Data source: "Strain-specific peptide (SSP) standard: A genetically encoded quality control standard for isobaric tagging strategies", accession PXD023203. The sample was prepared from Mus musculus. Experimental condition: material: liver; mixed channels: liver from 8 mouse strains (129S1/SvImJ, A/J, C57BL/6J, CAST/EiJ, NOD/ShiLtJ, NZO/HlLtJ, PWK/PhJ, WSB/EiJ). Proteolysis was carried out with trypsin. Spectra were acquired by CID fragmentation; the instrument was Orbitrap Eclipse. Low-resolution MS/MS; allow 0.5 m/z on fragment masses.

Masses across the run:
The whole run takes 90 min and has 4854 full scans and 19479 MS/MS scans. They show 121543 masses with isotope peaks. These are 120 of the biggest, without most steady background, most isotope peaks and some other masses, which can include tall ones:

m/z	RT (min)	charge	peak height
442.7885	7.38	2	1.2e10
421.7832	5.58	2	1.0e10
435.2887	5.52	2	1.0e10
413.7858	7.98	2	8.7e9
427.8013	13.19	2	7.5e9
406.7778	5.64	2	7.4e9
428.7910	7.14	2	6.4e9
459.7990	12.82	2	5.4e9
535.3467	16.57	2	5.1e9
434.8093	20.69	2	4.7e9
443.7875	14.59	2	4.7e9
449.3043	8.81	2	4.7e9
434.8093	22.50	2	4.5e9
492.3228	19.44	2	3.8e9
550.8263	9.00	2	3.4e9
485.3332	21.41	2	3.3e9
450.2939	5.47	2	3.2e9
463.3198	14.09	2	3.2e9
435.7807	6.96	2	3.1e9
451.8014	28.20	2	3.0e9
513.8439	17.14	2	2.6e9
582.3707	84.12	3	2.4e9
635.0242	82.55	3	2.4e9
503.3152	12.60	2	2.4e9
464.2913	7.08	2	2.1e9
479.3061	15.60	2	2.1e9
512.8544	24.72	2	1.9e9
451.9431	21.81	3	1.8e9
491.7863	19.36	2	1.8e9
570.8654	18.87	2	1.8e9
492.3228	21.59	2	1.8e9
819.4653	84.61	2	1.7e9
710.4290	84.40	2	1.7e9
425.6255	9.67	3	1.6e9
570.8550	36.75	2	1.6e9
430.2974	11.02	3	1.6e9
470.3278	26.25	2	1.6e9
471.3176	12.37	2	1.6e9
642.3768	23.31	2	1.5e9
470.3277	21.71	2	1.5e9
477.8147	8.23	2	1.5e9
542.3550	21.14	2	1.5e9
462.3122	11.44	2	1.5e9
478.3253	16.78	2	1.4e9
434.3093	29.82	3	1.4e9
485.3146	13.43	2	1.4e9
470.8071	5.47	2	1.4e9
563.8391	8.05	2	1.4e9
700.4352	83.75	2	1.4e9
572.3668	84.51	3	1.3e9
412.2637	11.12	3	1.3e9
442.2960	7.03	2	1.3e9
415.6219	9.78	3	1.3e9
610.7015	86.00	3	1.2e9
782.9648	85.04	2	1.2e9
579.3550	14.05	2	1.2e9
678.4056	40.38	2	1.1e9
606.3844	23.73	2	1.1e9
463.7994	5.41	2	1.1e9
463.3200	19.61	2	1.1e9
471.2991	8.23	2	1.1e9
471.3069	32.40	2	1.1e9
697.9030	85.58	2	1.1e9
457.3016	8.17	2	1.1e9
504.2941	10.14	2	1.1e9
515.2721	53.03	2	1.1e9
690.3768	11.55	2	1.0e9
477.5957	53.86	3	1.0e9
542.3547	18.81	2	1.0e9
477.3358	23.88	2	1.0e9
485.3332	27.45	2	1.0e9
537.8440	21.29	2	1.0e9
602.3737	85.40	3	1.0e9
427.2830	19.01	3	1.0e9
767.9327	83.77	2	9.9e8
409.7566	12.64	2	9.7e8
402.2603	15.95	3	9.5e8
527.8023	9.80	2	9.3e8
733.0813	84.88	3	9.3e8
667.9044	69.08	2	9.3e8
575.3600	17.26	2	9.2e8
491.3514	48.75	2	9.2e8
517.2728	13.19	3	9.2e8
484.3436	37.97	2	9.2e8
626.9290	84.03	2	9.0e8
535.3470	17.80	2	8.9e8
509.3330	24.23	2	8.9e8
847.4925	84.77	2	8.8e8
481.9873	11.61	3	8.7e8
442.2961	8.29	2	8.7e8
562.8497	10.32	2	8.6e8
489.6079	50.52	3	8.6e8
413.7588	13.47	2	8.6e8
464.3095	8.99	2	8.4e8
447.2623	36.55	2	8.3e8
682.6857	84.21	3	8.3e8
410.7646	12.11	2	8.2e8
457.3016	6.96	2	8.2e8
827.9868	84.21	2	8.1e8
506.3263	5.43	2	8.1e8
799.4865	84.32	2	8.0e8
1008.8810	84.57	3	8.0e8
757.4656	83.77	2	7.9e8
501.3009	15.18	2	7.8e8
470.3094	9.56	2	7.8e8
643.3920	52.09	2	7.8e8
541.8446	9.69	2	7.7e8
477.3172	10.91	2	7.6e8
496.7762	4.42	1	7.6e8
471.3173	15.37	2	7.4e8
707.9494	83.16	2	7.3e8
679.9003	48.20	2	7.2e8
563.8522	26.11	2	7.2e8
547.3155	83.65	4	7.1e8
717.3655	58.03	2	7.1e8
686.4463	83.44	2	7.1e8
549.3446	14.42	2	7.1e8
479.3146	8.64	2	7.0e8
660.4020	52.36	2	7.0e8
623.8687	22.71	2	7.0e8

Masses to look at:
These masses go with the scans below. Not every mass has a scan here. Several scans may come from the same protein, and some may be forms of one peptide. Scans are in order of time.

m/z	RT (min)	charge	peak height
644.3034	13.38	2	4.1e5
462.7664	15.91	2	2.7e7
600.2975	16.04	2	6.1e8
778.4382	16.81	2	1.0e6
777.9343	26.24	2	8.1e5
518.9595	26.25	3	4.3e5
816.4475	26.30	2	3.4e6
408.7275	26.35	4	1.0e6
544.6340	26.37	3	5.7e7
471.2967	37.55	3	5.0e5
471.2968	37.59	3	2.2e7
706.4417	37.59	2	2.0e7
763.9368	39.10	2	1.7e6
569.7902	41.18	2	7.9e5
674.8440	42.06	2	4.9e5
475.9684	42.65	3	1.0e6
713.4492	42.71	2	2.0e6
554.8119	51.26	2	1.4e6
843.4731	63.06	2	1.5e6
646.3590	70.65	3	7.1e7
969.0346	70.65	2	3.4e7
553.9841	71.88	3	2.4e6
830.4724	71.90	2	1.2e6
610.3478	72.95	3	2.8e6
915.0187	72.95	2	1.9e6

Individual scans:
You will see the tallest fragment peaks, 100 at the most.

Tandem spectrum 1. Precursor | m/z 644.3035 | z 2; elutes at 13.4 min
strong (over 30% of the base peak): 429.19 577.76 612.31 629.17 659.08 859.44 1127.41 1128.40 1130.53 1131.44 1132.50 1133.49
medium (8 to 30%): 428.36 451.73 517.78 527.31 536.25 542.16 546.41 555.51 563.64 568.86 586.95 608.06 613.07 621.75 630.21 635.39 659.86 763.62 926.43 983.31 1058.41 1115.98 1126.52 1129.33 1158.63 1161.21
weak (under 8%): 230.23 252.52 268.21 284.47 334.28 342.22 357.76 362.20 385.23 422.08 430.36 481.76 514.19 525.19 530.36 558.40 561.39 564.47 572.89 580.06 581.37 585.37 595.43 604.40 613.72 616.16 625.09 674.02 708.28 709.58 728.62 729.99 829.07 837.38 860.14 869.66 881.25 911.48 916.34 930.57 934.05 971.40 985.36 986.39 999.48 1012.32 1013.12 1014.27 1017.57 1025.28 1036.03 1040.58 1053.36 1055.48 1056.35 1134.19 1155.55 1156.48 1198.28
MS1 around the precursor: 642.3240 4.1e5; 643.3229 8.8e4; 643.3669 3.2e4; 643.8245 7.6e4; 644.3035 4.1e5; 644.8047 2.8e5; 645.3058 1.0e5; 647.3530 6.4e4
Sequence: [TMTpro]-GPAEAEATTD with a sodium ion in place of a proton (+21.982 Da); the site is not settled
Certainty: probable
Peak labels: y4 429.19 | y6 629.17 | y9 926.43 | b1 362.20 | b3 530.36 | b4 659.08 | b6 859.44 | b7 930.57 | b9 1132.50 | a1 334.28 | parent-18^2 635.39 | y4 isotope 430.36 | y6 isotope 630.21 | b9 isotope 1133.49

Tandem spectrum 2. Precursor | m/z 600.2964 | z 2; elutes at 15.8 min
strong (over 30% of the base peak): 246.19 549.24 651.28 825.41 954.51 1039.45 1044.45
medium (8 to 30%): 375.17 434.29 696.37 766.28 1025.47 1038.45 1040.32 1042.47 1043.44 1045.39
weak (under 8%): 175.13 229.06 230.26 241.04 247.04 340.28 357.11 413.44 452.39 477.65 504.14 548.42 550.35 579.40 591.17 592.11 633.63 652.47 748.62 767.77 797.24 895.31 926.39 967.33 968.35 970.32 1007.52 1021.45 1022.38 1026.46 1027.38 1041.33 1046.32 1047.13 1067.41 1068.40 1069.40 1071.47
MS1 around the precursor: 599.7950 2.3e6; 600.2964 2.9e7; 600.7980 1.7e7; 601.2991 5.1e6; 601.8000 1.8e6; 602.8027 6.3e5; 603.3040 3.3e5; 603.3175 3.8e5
Sequence: [TMTpro]-EDFEEAR
Certainty: confident
Peak labels: y1 175.13 | y2 246.19 | y3 375.17 | y5 651.28 | y6 766.28 | b1 434.29 | b2 549.24 | b3 696.37 | b4 825.41 | b5 954.51 | b6 1025.47 | y2-17 229.06 | a5 926.39 | parent-18^2 591.17 | b2 isotope 550.35 | y5 isotope 652.47 | b6 isotope 1026.46

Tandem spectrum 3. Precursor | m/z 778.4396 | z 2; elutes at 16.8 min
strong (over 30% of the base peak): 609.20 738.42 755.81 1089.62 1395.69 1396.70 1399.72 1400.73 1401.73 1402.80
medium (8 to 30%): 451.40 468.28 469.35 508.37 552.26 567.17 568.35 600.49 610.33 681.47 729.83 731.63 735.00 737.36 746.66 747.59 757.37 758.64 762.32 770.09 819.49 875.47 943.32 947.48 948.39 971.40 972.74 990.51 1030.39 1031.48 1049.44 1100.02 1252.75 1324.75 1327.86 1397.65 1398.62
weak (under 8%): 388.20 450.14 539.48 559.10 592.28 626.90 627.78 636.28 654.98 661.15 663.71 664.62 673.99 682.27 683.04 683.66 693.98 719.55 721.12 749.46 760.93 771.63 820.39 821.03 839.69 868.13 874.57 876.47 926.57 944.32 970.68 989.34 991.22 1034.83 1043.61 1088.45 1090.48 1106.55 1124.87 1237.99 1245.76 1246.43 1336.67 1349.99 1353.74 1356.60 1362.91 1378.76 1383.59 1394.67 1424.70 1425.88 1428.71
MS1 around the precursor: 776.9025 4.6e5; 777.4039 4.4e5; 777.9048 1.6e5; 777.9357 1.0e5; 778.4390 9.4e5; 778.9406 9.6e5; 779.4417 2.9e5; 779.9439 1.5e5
Sequence: [TMTpro]-YVS[Formyl]HGATGK[TMTpro]
Certainty: possible
Peak labels: y1 451.40 | y2 508.37 | y3 609.20 | y5 737.36 | y6 874.57 | b1 468.28 | b2 567.17 | b4 819.49 | b6 947.48 | y3-17 592.28 | y7-18 971.40 | b7-18 1030.39 | y3 isotope 610.33 | b4 isotope 820.39

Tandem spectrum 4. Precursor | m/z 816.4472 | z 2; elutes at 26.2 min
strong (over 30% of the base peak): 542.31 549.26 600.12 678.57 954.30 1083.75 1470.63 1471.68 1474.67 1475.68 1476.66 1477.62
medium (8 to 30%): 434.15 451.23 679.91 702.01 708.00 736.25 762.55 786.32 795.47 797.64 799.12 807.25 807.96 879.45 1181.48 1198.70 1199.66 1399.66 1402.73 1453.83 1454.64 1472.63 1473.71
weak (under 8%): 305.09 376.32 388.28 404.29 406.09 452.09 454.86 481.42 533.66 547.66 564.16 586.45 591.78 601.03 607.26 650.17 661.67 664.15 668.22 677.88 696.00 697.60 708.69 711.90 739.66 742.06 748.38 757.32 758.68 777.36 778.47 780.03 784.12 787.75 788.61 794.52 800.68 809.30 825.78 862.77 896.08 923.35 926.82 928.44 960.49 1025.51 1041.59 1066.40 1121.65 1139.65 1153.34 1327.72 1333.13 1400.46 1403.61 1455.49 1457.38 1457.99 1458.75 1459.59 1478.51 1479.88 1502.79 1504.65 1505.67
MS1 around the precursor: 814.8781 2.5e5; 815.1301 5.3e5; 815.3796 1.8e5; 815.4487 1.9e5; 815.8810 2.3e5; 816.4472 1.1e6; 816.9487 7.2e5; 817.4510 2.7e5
Relative to scan 2, the neutral mass is about 432.30 Da heavier. Recurring here: that scan's b1, b2, b5 and b6. Shifted by that mass: scan 2's y1 to 607.26 (y2 here), y2 to 678.57 (y3 here), y5 to 1083.75 (y6 here), y6 to 1198.70 (y7 here).
Sequence: [TMTpro]-EDFEEARK[TMTpro]
Certainty: confident
Peak labels: y1 451.23 | y2 607.26 | y3 678.57 | y6 1083.75 | y6^2 542.31 | y7 1198.70 | y7^2 600.12 | b1 434.15 | b2 549.26 | b5 954.30 | b6 1025.51 | b7 1181.48 | a3 668.22 | y1 isotope 452.09 | y7 isotope 1199.66

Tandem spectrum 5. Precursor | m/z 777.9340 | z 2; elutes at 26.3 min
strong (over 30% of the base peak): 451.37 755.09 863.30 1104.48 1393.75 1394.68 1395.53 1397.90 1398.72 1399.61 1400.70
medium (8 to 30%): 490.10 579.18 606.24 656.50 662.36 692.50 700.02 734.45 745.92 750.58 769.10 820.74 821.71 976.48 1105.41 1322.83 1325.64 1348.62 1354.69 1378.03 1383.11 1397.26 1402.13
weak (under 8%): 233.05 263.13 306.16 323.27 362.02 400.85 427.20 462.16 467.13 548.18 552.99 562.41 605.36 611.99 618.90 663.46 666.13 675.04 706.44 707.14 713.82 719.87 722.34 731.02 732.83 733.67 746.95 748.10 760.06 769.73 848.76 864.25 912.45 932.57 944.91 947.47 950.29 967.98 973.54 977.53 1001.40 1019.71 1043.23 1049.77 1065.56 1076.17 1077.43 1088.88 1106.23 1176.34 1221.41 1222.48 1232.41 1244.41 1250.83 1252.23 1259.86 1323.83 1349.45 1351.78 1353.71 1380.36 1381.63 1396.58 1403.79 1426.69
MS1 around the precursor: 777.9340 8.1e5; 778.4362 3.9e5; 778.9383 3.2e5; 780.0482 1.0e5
Sequence: [TMTpro]-GQS[Formyl]EEIQK[TMTpro]
Certainty: probable
Peak labels: y1 451.37 | y2 579.18 | y3 692.50 | y6 1065.56 | b2 490.10 | b3 605.36 | b4 734.45 | b5 863.30 | b6 976.48 | b7 1104.48 | y2-17 562.41 | y5-18 932.57 | a2 462.16 | parent-18^2 769.10 | b5 isotope 864.25 | b6 isotope 977.53 | b7 isotope 1105.41

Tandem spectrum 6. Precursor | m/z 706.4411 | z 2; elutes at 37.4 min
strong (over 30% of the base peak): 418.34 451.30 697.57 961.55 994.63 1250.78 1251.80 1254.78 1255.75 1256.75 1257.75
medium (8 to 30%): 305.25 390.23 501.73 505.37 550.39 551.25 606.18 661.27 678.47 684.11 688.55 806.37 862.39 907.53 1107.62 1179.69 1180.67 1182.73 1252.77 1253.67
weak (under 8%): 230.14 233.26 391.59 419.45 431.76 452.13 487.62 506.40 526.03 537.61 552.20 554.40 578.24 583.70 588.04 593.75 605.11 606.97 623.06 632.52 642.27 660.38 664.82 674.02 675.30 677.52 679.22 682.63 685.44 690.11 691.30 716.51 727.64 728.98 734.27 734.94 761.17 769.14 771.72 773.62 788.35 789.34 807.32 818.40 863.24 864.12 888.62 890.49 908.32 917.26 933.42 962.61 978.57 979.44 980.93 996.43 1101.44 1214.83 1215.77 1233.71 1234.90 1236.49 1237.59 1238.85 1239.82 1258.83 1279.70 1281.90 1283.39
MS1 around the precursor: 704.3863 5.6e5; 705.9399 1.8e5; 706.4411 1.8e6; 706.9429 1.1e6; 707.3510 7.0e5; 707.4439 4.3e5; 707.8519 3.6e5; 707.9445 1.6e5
Sequence: [TMTpro]-ISTQQVK[TMTpro]
Certainty: confident
Peak labels: y1 451.30 | y2 550.39 | y3 678.47 | y4 806.37 | y5 907.53 | y6 994.63 | b1 418.34 | b2 505.37 | b3 606.18 | b5 862.39 | b6 961.55 | y3-18 660.38 | y5-17 890.49 | b4-18 716.51 | a1 390.23 | parent-18^2 697.57 | b1 isotope 419.45 | y1 isotope 452.13 | b2 isotope 506.40 | y2 isotope 551.25 | y4 isotope 807.32 | b5 isotope 863.24 | b6 isotope 962.61

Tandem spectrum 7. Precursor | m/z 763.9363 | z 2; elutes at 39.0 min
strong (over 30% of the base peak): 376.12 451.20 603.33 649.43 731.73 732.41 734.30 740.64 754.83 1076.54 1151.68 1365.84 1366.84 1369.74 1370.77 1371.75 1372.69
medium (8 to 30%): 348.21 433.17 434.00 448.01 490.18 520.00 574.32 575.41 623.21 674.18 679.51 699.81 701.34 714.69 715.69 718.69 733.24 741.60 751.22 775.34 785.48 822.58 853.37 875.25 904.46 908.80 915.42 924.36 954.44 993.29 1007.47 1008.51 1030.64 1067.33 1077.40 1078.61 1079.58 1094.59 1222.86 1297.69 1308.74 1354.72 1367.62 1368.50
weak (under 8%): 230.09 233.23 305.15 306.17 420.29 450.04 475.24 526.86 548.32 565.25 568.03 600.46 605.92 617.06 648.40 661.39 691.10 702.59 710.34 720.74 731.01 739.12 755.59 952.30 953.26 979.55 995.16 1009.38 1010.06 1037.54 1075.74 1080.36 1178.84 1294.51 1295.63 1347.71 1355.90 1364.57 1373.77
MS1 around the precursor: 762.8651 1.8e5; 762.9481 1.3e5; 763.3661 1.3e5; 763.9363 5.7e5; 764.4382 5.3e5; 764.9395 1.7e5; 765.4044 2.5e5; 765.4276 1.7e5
Sequence: [TMTpro]-AGGLATT[Formyl]GDK[TMTpro]
Certainty: likely
Runners-up: [TMTpro]-AGGLAT[Formyl]TGDK[TMTpro] [unlikely]
Too few site-determining ions to place the modification firmly.
Peak labels for the first candidate: y1 451.20 | y3 623.21 | y5 853.37 | y6 924.36 | y7 1037.54 | y8 1094.59 | y9 1151.68 | b1 376.12 | b2 433.17 | b3 490.18 | b4 603.33 | b5 674.18 | b6 775.34 | b7 904.46 | b9 1076.54 | y2-18 548.32 | a1 348.21 | a4 575.41 | parent-18^2 754.83 | b9 isotope 1077.40

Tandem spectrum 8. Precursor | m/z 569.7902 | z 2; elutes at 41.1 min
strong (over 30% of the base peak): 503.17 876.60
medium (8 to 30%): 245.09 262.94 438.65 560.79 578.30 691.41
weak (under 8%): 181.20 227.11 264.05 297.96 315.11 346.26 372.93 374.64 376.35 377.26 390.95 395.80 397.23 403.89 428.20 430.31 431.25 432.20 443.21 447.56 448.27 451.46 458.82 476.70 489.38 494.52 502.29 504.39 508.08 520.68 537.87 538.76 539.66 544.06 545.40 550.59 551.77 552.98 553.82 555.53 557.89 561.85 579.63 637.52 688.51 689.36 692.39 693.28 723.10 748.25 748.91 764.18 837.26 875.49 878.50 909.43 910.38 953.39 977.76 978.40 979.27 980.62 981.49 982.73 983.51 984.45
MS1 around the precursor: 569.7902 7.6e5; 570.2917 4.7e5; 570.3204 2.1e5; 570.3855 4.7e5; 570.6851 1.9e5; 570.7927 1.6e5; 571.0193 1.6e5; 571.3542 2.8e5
Sequence: [TMTpro]-AAMLGQED
Certainty: confident
Peak labels: y2 262.94 | y4 448.27 | b3 578.30 | b4 691.41 | b5 748.25 | b6 876.60 | y2-18 245.09 | parent-18^2 560.79 | b4 isotope 692.39

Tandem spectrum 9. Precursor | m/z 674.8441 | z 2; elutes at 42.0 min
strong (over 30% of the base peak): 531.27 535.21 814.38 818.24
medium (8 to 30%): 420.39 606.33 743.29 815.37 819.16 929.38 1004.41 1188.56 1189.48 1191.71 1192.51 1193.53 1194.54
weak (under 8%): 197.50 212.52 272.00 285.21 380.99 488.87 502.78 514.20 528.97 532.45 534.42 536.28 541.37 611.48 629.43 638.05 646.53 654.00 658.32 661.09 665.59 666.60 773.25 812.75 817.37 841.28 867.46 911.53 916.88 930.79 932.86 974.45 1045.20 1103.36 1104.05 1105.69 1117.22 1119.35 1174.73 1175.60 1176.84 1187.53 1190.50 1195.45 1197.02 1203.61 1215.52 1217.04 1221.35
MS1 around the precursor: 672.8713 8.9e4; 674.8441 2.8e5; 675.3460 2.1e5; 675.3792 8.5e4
Sequence: [TMTpro]-DDAPDWVAR
Certainty: confident
Peak labels: y4 531.27 | y6 743.29 | y7 814.38 | y8 929.38 | b1 420.39 | b2 535.21 | b3 606.33 | b5 818.24 | b6 1004.41 | b7 1103.36 | y4-17 514.20 | y8-18 911.53 | y4 isotope 532.45 | b2 isotope 536.28 | y7 isotope 815.37 | b5 isotope 819.16

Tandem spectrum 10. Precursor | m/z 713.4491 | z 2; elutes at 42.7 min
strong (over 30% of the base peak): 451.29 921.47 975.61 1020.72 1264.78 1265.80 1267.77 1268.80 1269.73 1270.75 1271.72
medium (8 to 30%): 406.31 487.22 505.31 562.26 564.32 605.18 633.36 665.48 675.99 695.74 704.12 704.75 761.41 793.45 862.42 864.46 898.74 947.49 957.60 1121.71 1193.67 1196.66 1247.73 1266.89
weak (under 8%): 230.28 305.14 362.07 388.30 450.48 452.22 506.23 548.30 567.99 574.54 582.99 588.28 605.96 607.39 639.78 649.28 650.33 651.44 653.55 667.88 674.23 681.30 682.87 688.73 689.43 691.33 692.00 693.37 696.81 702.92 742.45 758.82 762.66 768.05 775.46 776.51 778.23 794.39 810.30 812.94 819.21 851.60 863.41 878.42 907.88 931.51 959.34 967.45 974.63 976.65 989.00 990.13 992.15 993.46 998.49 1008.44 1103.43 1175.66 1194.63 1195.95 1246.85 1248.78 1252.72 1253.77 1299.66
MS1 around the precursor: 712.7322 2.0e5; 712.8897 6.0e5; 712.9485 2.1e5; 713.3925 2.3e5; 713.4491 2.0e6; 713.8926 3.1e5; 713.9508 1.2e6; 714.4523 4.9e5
Sequence: [TMTpro]-TVGAQTLK[TMTpro]
Certainty: confident
Peak labels: y1 451.29 | y2 564.32 | y3 665.48 | y4 793.45 | y5 864.46 | y6 921.47 | y7 1020.72 | b1 406.31 | b2 505.31 | b3 562.26 | b4 633.36 | b5 761.41 | b6 862.42 | b7 975.61 | y4-18 775.46 | y4-17 776.51 | b2-18 487.22 | b7-18 957.60 | a7 947.49 | parent-18^2 704.75 | y1 isotope 452.22 | b2 isotope 506.23 | y4 isotope 794.39 | b6 isotope 863.41 | b7 isotope 976.65

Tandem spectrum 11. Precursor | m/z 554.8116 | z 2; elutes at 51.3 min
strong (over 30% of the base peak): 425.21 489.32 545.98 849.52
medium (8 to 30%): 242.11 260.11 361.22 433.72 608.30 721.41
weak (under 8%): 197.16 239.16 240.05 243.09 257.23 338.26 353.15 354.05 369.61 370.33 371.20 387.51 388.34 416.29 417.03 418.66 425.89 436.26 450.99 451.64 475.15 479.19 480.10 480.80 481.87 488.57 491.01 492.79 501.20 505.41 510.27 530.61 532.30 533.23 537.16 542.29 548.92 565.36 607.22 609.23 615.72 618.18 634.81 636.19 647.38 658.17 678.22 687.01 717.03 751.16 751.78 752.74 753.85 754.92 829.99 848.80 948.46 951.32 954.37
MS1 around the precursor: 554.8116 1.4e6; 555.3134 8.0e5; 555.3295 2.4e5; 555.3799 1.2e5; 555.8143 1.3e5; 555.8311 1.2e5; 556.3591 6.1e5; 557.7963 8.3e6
Sequence: [TMTpro]-SSELQQL
Certainty: confident
Peak labels: y2 260.11 | y3 388.34 | b2 479.19 | b3 608.30 | b4 721.41 | b5 849.52 | y2-18 242.11 | y3-18 370.33 | y3-17 371.20 | parent-18^2 545.98 | b2 isotope 480.10 | b3 isotope 609.23

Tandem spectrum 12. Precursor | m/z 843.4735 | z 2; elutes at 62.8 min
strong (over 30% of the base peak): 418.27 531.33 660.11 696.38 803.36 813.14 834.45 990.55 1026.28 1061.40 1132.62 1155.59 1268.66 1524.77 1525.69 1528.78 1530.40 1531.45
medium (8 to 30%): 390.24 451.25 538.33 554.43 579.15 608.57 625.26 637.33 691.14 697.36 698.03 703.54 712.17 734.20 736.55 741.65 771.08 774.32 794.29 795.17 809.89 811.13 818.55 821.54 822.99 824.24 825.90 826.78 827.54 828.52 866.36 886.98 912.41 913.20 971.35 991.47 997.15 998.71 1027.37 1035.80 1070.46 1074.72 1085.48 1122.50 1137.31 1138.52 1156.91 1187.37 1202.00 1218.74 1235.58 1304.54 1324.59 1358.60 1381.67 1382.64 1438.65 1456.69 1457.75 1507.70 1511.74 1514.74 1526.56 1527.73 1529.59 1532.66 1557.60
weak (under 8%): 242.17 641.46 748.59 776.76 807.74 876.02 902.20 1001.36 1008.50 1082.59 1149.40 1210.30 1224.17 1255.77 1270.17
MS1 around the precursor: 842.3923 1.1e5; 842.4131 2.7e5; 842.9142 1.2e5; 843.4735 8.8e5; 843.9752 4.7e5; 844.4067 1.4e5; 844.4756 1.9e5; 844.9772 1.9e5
Sequence: [TMTpro]-LIENTDAACK[TMTpro]
Certainty: confident
Peak labels: y1 451.25 | y2 554.43 | y3 625.26 | y4 696.38 | y6 912.41 | y8 1155.59 | y9 1268.66 | b1 418.27 | b2 531.33 | b4 774.32 | b6 990.55 | b7 1061.40 | b8 1132.62 | b9 1235.58 | y7-18 1008.50 | y8-17 1138.52 | a1 390.24 | parent-18^2 834.45 | y4 isotope 697.36 | b6 isotope 991.47

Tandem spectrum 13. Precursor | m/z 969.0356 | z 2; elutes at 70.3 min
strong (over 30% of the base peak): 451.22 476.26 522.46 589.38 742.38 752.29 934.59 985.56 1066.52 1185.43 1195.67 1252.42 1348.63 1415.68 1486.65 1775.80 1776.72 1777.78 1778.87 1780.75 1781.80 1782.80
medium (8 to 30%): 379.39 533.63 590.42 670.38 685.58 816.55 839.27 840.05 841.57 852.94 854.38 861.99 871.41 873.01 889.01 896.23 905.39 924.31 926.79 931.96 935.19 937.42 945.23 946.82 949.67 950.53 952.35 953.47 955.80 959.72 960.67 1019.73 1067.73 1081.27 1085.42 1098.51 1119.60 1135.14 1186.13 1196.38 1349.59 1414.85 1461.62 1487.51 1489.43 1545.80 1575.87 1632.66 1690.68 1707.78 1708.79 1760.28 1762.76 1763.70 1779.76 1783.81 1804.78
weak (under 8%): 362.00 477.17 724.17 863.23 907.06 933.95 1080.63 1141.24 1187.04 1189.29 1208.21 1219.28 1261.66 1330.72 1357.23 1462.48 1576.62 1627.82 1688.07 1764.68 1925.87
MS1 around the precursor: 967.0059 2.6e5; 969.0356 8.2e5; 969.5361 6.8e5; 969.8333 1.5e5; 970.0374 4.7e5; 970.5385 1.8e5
Sequence: [TMTpro]-GNIYSLNEGYAK[TMTpro]
Certainty: confident
Peak labels: y1 451.22 | y2 522.46 | y3 685.58 | y4 742.38 | y5 871.41 | y6 985.56 | y7 1098.51 | y8 1185.43 | y9 1348.63 | y10 1461.62 | y11 1575.87 | b1 362.00 | b2 476.26 | b3 589.38 | b4 752.29 | b5 839.27 | b6 952.35 | b7 1066.52 | b8 1195.67 | b9 1252.42 | b10 1415.68 | b11 1486.65 | y5-17 854.38 | y7-18 1080.63 | y9-18 1330.72 | b2 isotope 477.17 | b6 isotope 953.47 | y9 isotope 1349.59 | y10 isotope 1462.48 | b11 isotope 1487.51

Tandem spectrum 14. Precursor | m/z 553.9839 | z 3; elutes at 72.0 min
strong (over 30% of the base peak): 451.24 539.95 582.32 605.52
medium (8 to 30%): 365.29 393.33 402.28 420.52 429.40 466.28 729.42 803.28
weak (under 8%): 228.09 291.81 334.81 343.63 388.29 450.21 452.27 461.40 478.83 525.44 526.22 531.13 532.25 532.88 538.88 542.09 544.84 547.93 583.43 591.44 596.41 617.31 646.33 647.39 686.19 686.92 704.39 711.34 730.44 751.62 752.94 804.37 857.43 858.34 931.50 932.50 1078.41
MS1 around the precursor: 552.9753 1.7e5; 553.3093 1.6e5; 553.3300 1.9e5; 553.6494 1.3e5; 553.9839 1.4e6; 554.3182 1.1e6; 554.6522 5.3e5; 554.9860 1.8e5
Sequence: [TMTpro]-PNTSVQFMK[TMTpro]
Certainty: confident
Peak labels: y1 451.24 | y2 582.32 | y3 729.42 | y3^2 365.29 | y4 857.43 | y4^2 429.40 | y5^2 478.83 | b1 402.28 | b4 704.39 | b5 803.28 | b6 931.50 | b6^2 466.28 | b7^2 539.95 | b8^2 605.52 | b5-18^2 393.33 | b8-18^2 596.41 | y1 isotope 452.27 | y2 isotope 583.43 | y3 isotope 730.44 | b5 isotope 804.37 | y4 isotope 858.34 | b6 isotope 932.50

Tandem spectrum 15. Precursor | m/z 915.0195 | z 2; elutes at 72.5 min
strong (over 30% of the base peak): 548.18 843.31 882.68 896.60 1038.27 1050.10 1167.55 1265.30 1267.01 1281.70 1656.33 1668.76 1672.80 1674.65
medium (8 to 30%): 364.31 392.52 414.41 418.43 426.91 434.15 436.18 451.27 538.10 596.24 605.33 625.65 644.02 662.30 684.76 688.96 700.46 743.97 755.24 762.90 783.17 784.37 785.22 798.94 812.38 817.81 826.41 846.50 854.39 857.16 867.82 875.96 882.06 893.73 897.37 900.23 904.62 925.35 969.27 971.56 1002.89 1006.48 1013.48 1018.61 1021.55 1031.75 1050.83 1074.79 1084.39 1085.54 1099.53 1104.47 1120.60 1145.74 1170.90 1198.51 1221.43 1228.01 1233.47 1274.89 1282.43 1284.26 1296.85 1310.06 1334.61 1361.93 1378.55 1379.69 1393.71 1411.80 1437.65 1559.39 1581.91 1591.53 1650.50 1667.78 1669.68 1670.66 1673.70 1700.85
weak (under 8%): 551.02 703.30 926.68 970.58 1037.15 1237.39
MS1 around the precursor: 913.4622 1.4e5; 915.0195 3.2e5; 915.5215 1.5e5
Sequence: [TMTpro]-SYEAGILENPK[TMTpro]
Certainty: confident
Peak labels: y1 451.27 | y2 548.18 | y3 662.30 | y5 904.62 | y7 1074.79 | y8 1145.74 | y10 1437.65 | b4 755.24 | b5 812.38 | b6 925.35 | b8 1167.55 | b9 1281.70 | b10 1378.55 | y1-17 434.15 | a1 364.31 | b10 isotope 1379.69

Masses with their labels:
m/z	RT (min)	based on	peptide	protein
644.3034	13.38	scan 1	[TMTpro]-GPAEAEATTD, carrying a sodium ion in place of a proton (+21.982 Da) at an undetermined site	Twf1
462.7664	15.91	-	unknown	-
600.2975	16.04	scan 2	[TMTpro]-EDFEEAR	Ass1
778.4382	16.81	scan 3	[TMTpro]-YVS[Formyl]HGATGK[TMTpro] (only a guess)	Ass1, if the peptide is right
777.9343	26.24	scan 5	[TMTpro]-GQS[Formyl]EEIQK[TMTpro]	Rpl24
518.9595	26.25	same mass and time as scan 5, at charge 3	[TMTpro]-GQS[Formyl]EEIQK[TMTpro]	Rpl24
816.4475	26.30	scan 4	[TMTpro]-EDFEEARK[TMTpro]	Ass1
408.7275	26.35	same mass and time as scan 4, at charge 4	[TMTpro]-EDFEEARK[TMTpro]	Ass1
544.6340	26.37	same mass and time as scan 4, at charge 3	[TMTpro]-EDFEEARK[TMTpro]	Ass1
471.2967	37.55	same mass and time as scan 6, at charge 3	[TMTpro]-ISTQQVK[TMTpro]	Gstk1
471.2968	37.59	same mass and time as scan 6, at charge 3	[TMTpro]-ISTQQVK[TMTpro]	Gstk1
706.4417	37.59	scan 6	[TMTpro]-ISTQQVK[TMTpro]	Gstk1
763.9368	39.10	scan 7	[TMTpro]-AGGLATT[Formyl]GDK[TMTpro] (site uncertain)	Fbp1
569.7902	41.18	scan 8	[TMTpro]-AAMLGQED	Fasn
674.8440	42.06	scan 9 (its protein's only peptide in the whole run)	[TMTpro]-DDAPDWVAR	Ppat (rests on one peptide)
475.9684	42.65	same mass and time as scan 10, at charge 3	[TMTpro]-TVGAQTLK[TMTpro]	Sds
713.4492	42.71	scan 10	[TMTpro]-TVGAQTLK[TMTpro]	Sds
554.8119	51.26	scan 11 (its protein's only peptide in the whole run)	[TMTpro]-SSELQQL	Slco2b1 (or a close relative) (rests on one peptide)
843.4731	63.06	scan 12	[TMTpro]-LIENTDAACK[TMTpro]	Gstk1
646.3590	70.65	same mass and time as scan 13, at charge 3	[TMTpro]-GNIYSLNEGYAK[TMTpro]	Fbp1
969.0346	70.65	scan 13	[TMTpro]-GNIYSLNEGYAK[TMTpro]	Fbp1
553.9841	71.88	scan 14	[TMTpro]-PNTSVQFMK[TMTpro]	Fasn
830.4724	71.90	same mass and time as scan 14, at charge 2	[TMTpro]-PNTSVQFMK[TMTpro]	Fasn
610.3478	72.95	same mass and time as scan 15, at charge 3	[TMTpro]-SYEAGILENPK[TMTpro]	Ass1
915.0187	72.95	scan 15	[TMTpro]-SYEAGILENPK[TMTpro]	Ass1

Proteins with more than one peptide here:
- Scans 2, 4 and 15: 3 peptides of Argininosuccinate synthase (Ass1, P16460). These scans cover residues 42-49 and 189-199 of its 412 residues. Scan 3 may belong here too.
- Scans 6 and 12: 2 peptides of Glutathione S-transferase kappa 1 (Gstk1, Q9DCM2). These scans cover residues 159-165 and 168-177 of its 226 residues.
- Scans 7 and 13: 2 peptides of Fructose-1,6-bisphosphatase 1 (Fbp1, Q9QXD6). These scans cover residues 207-218 and 292-301 of its 338 residues.
- Scans 8 and 14: 2 peptides of Fatty acid synthase (Fasn, P19096). These scans cover residues 194-202 and 1160-1167 of its 2504 residues.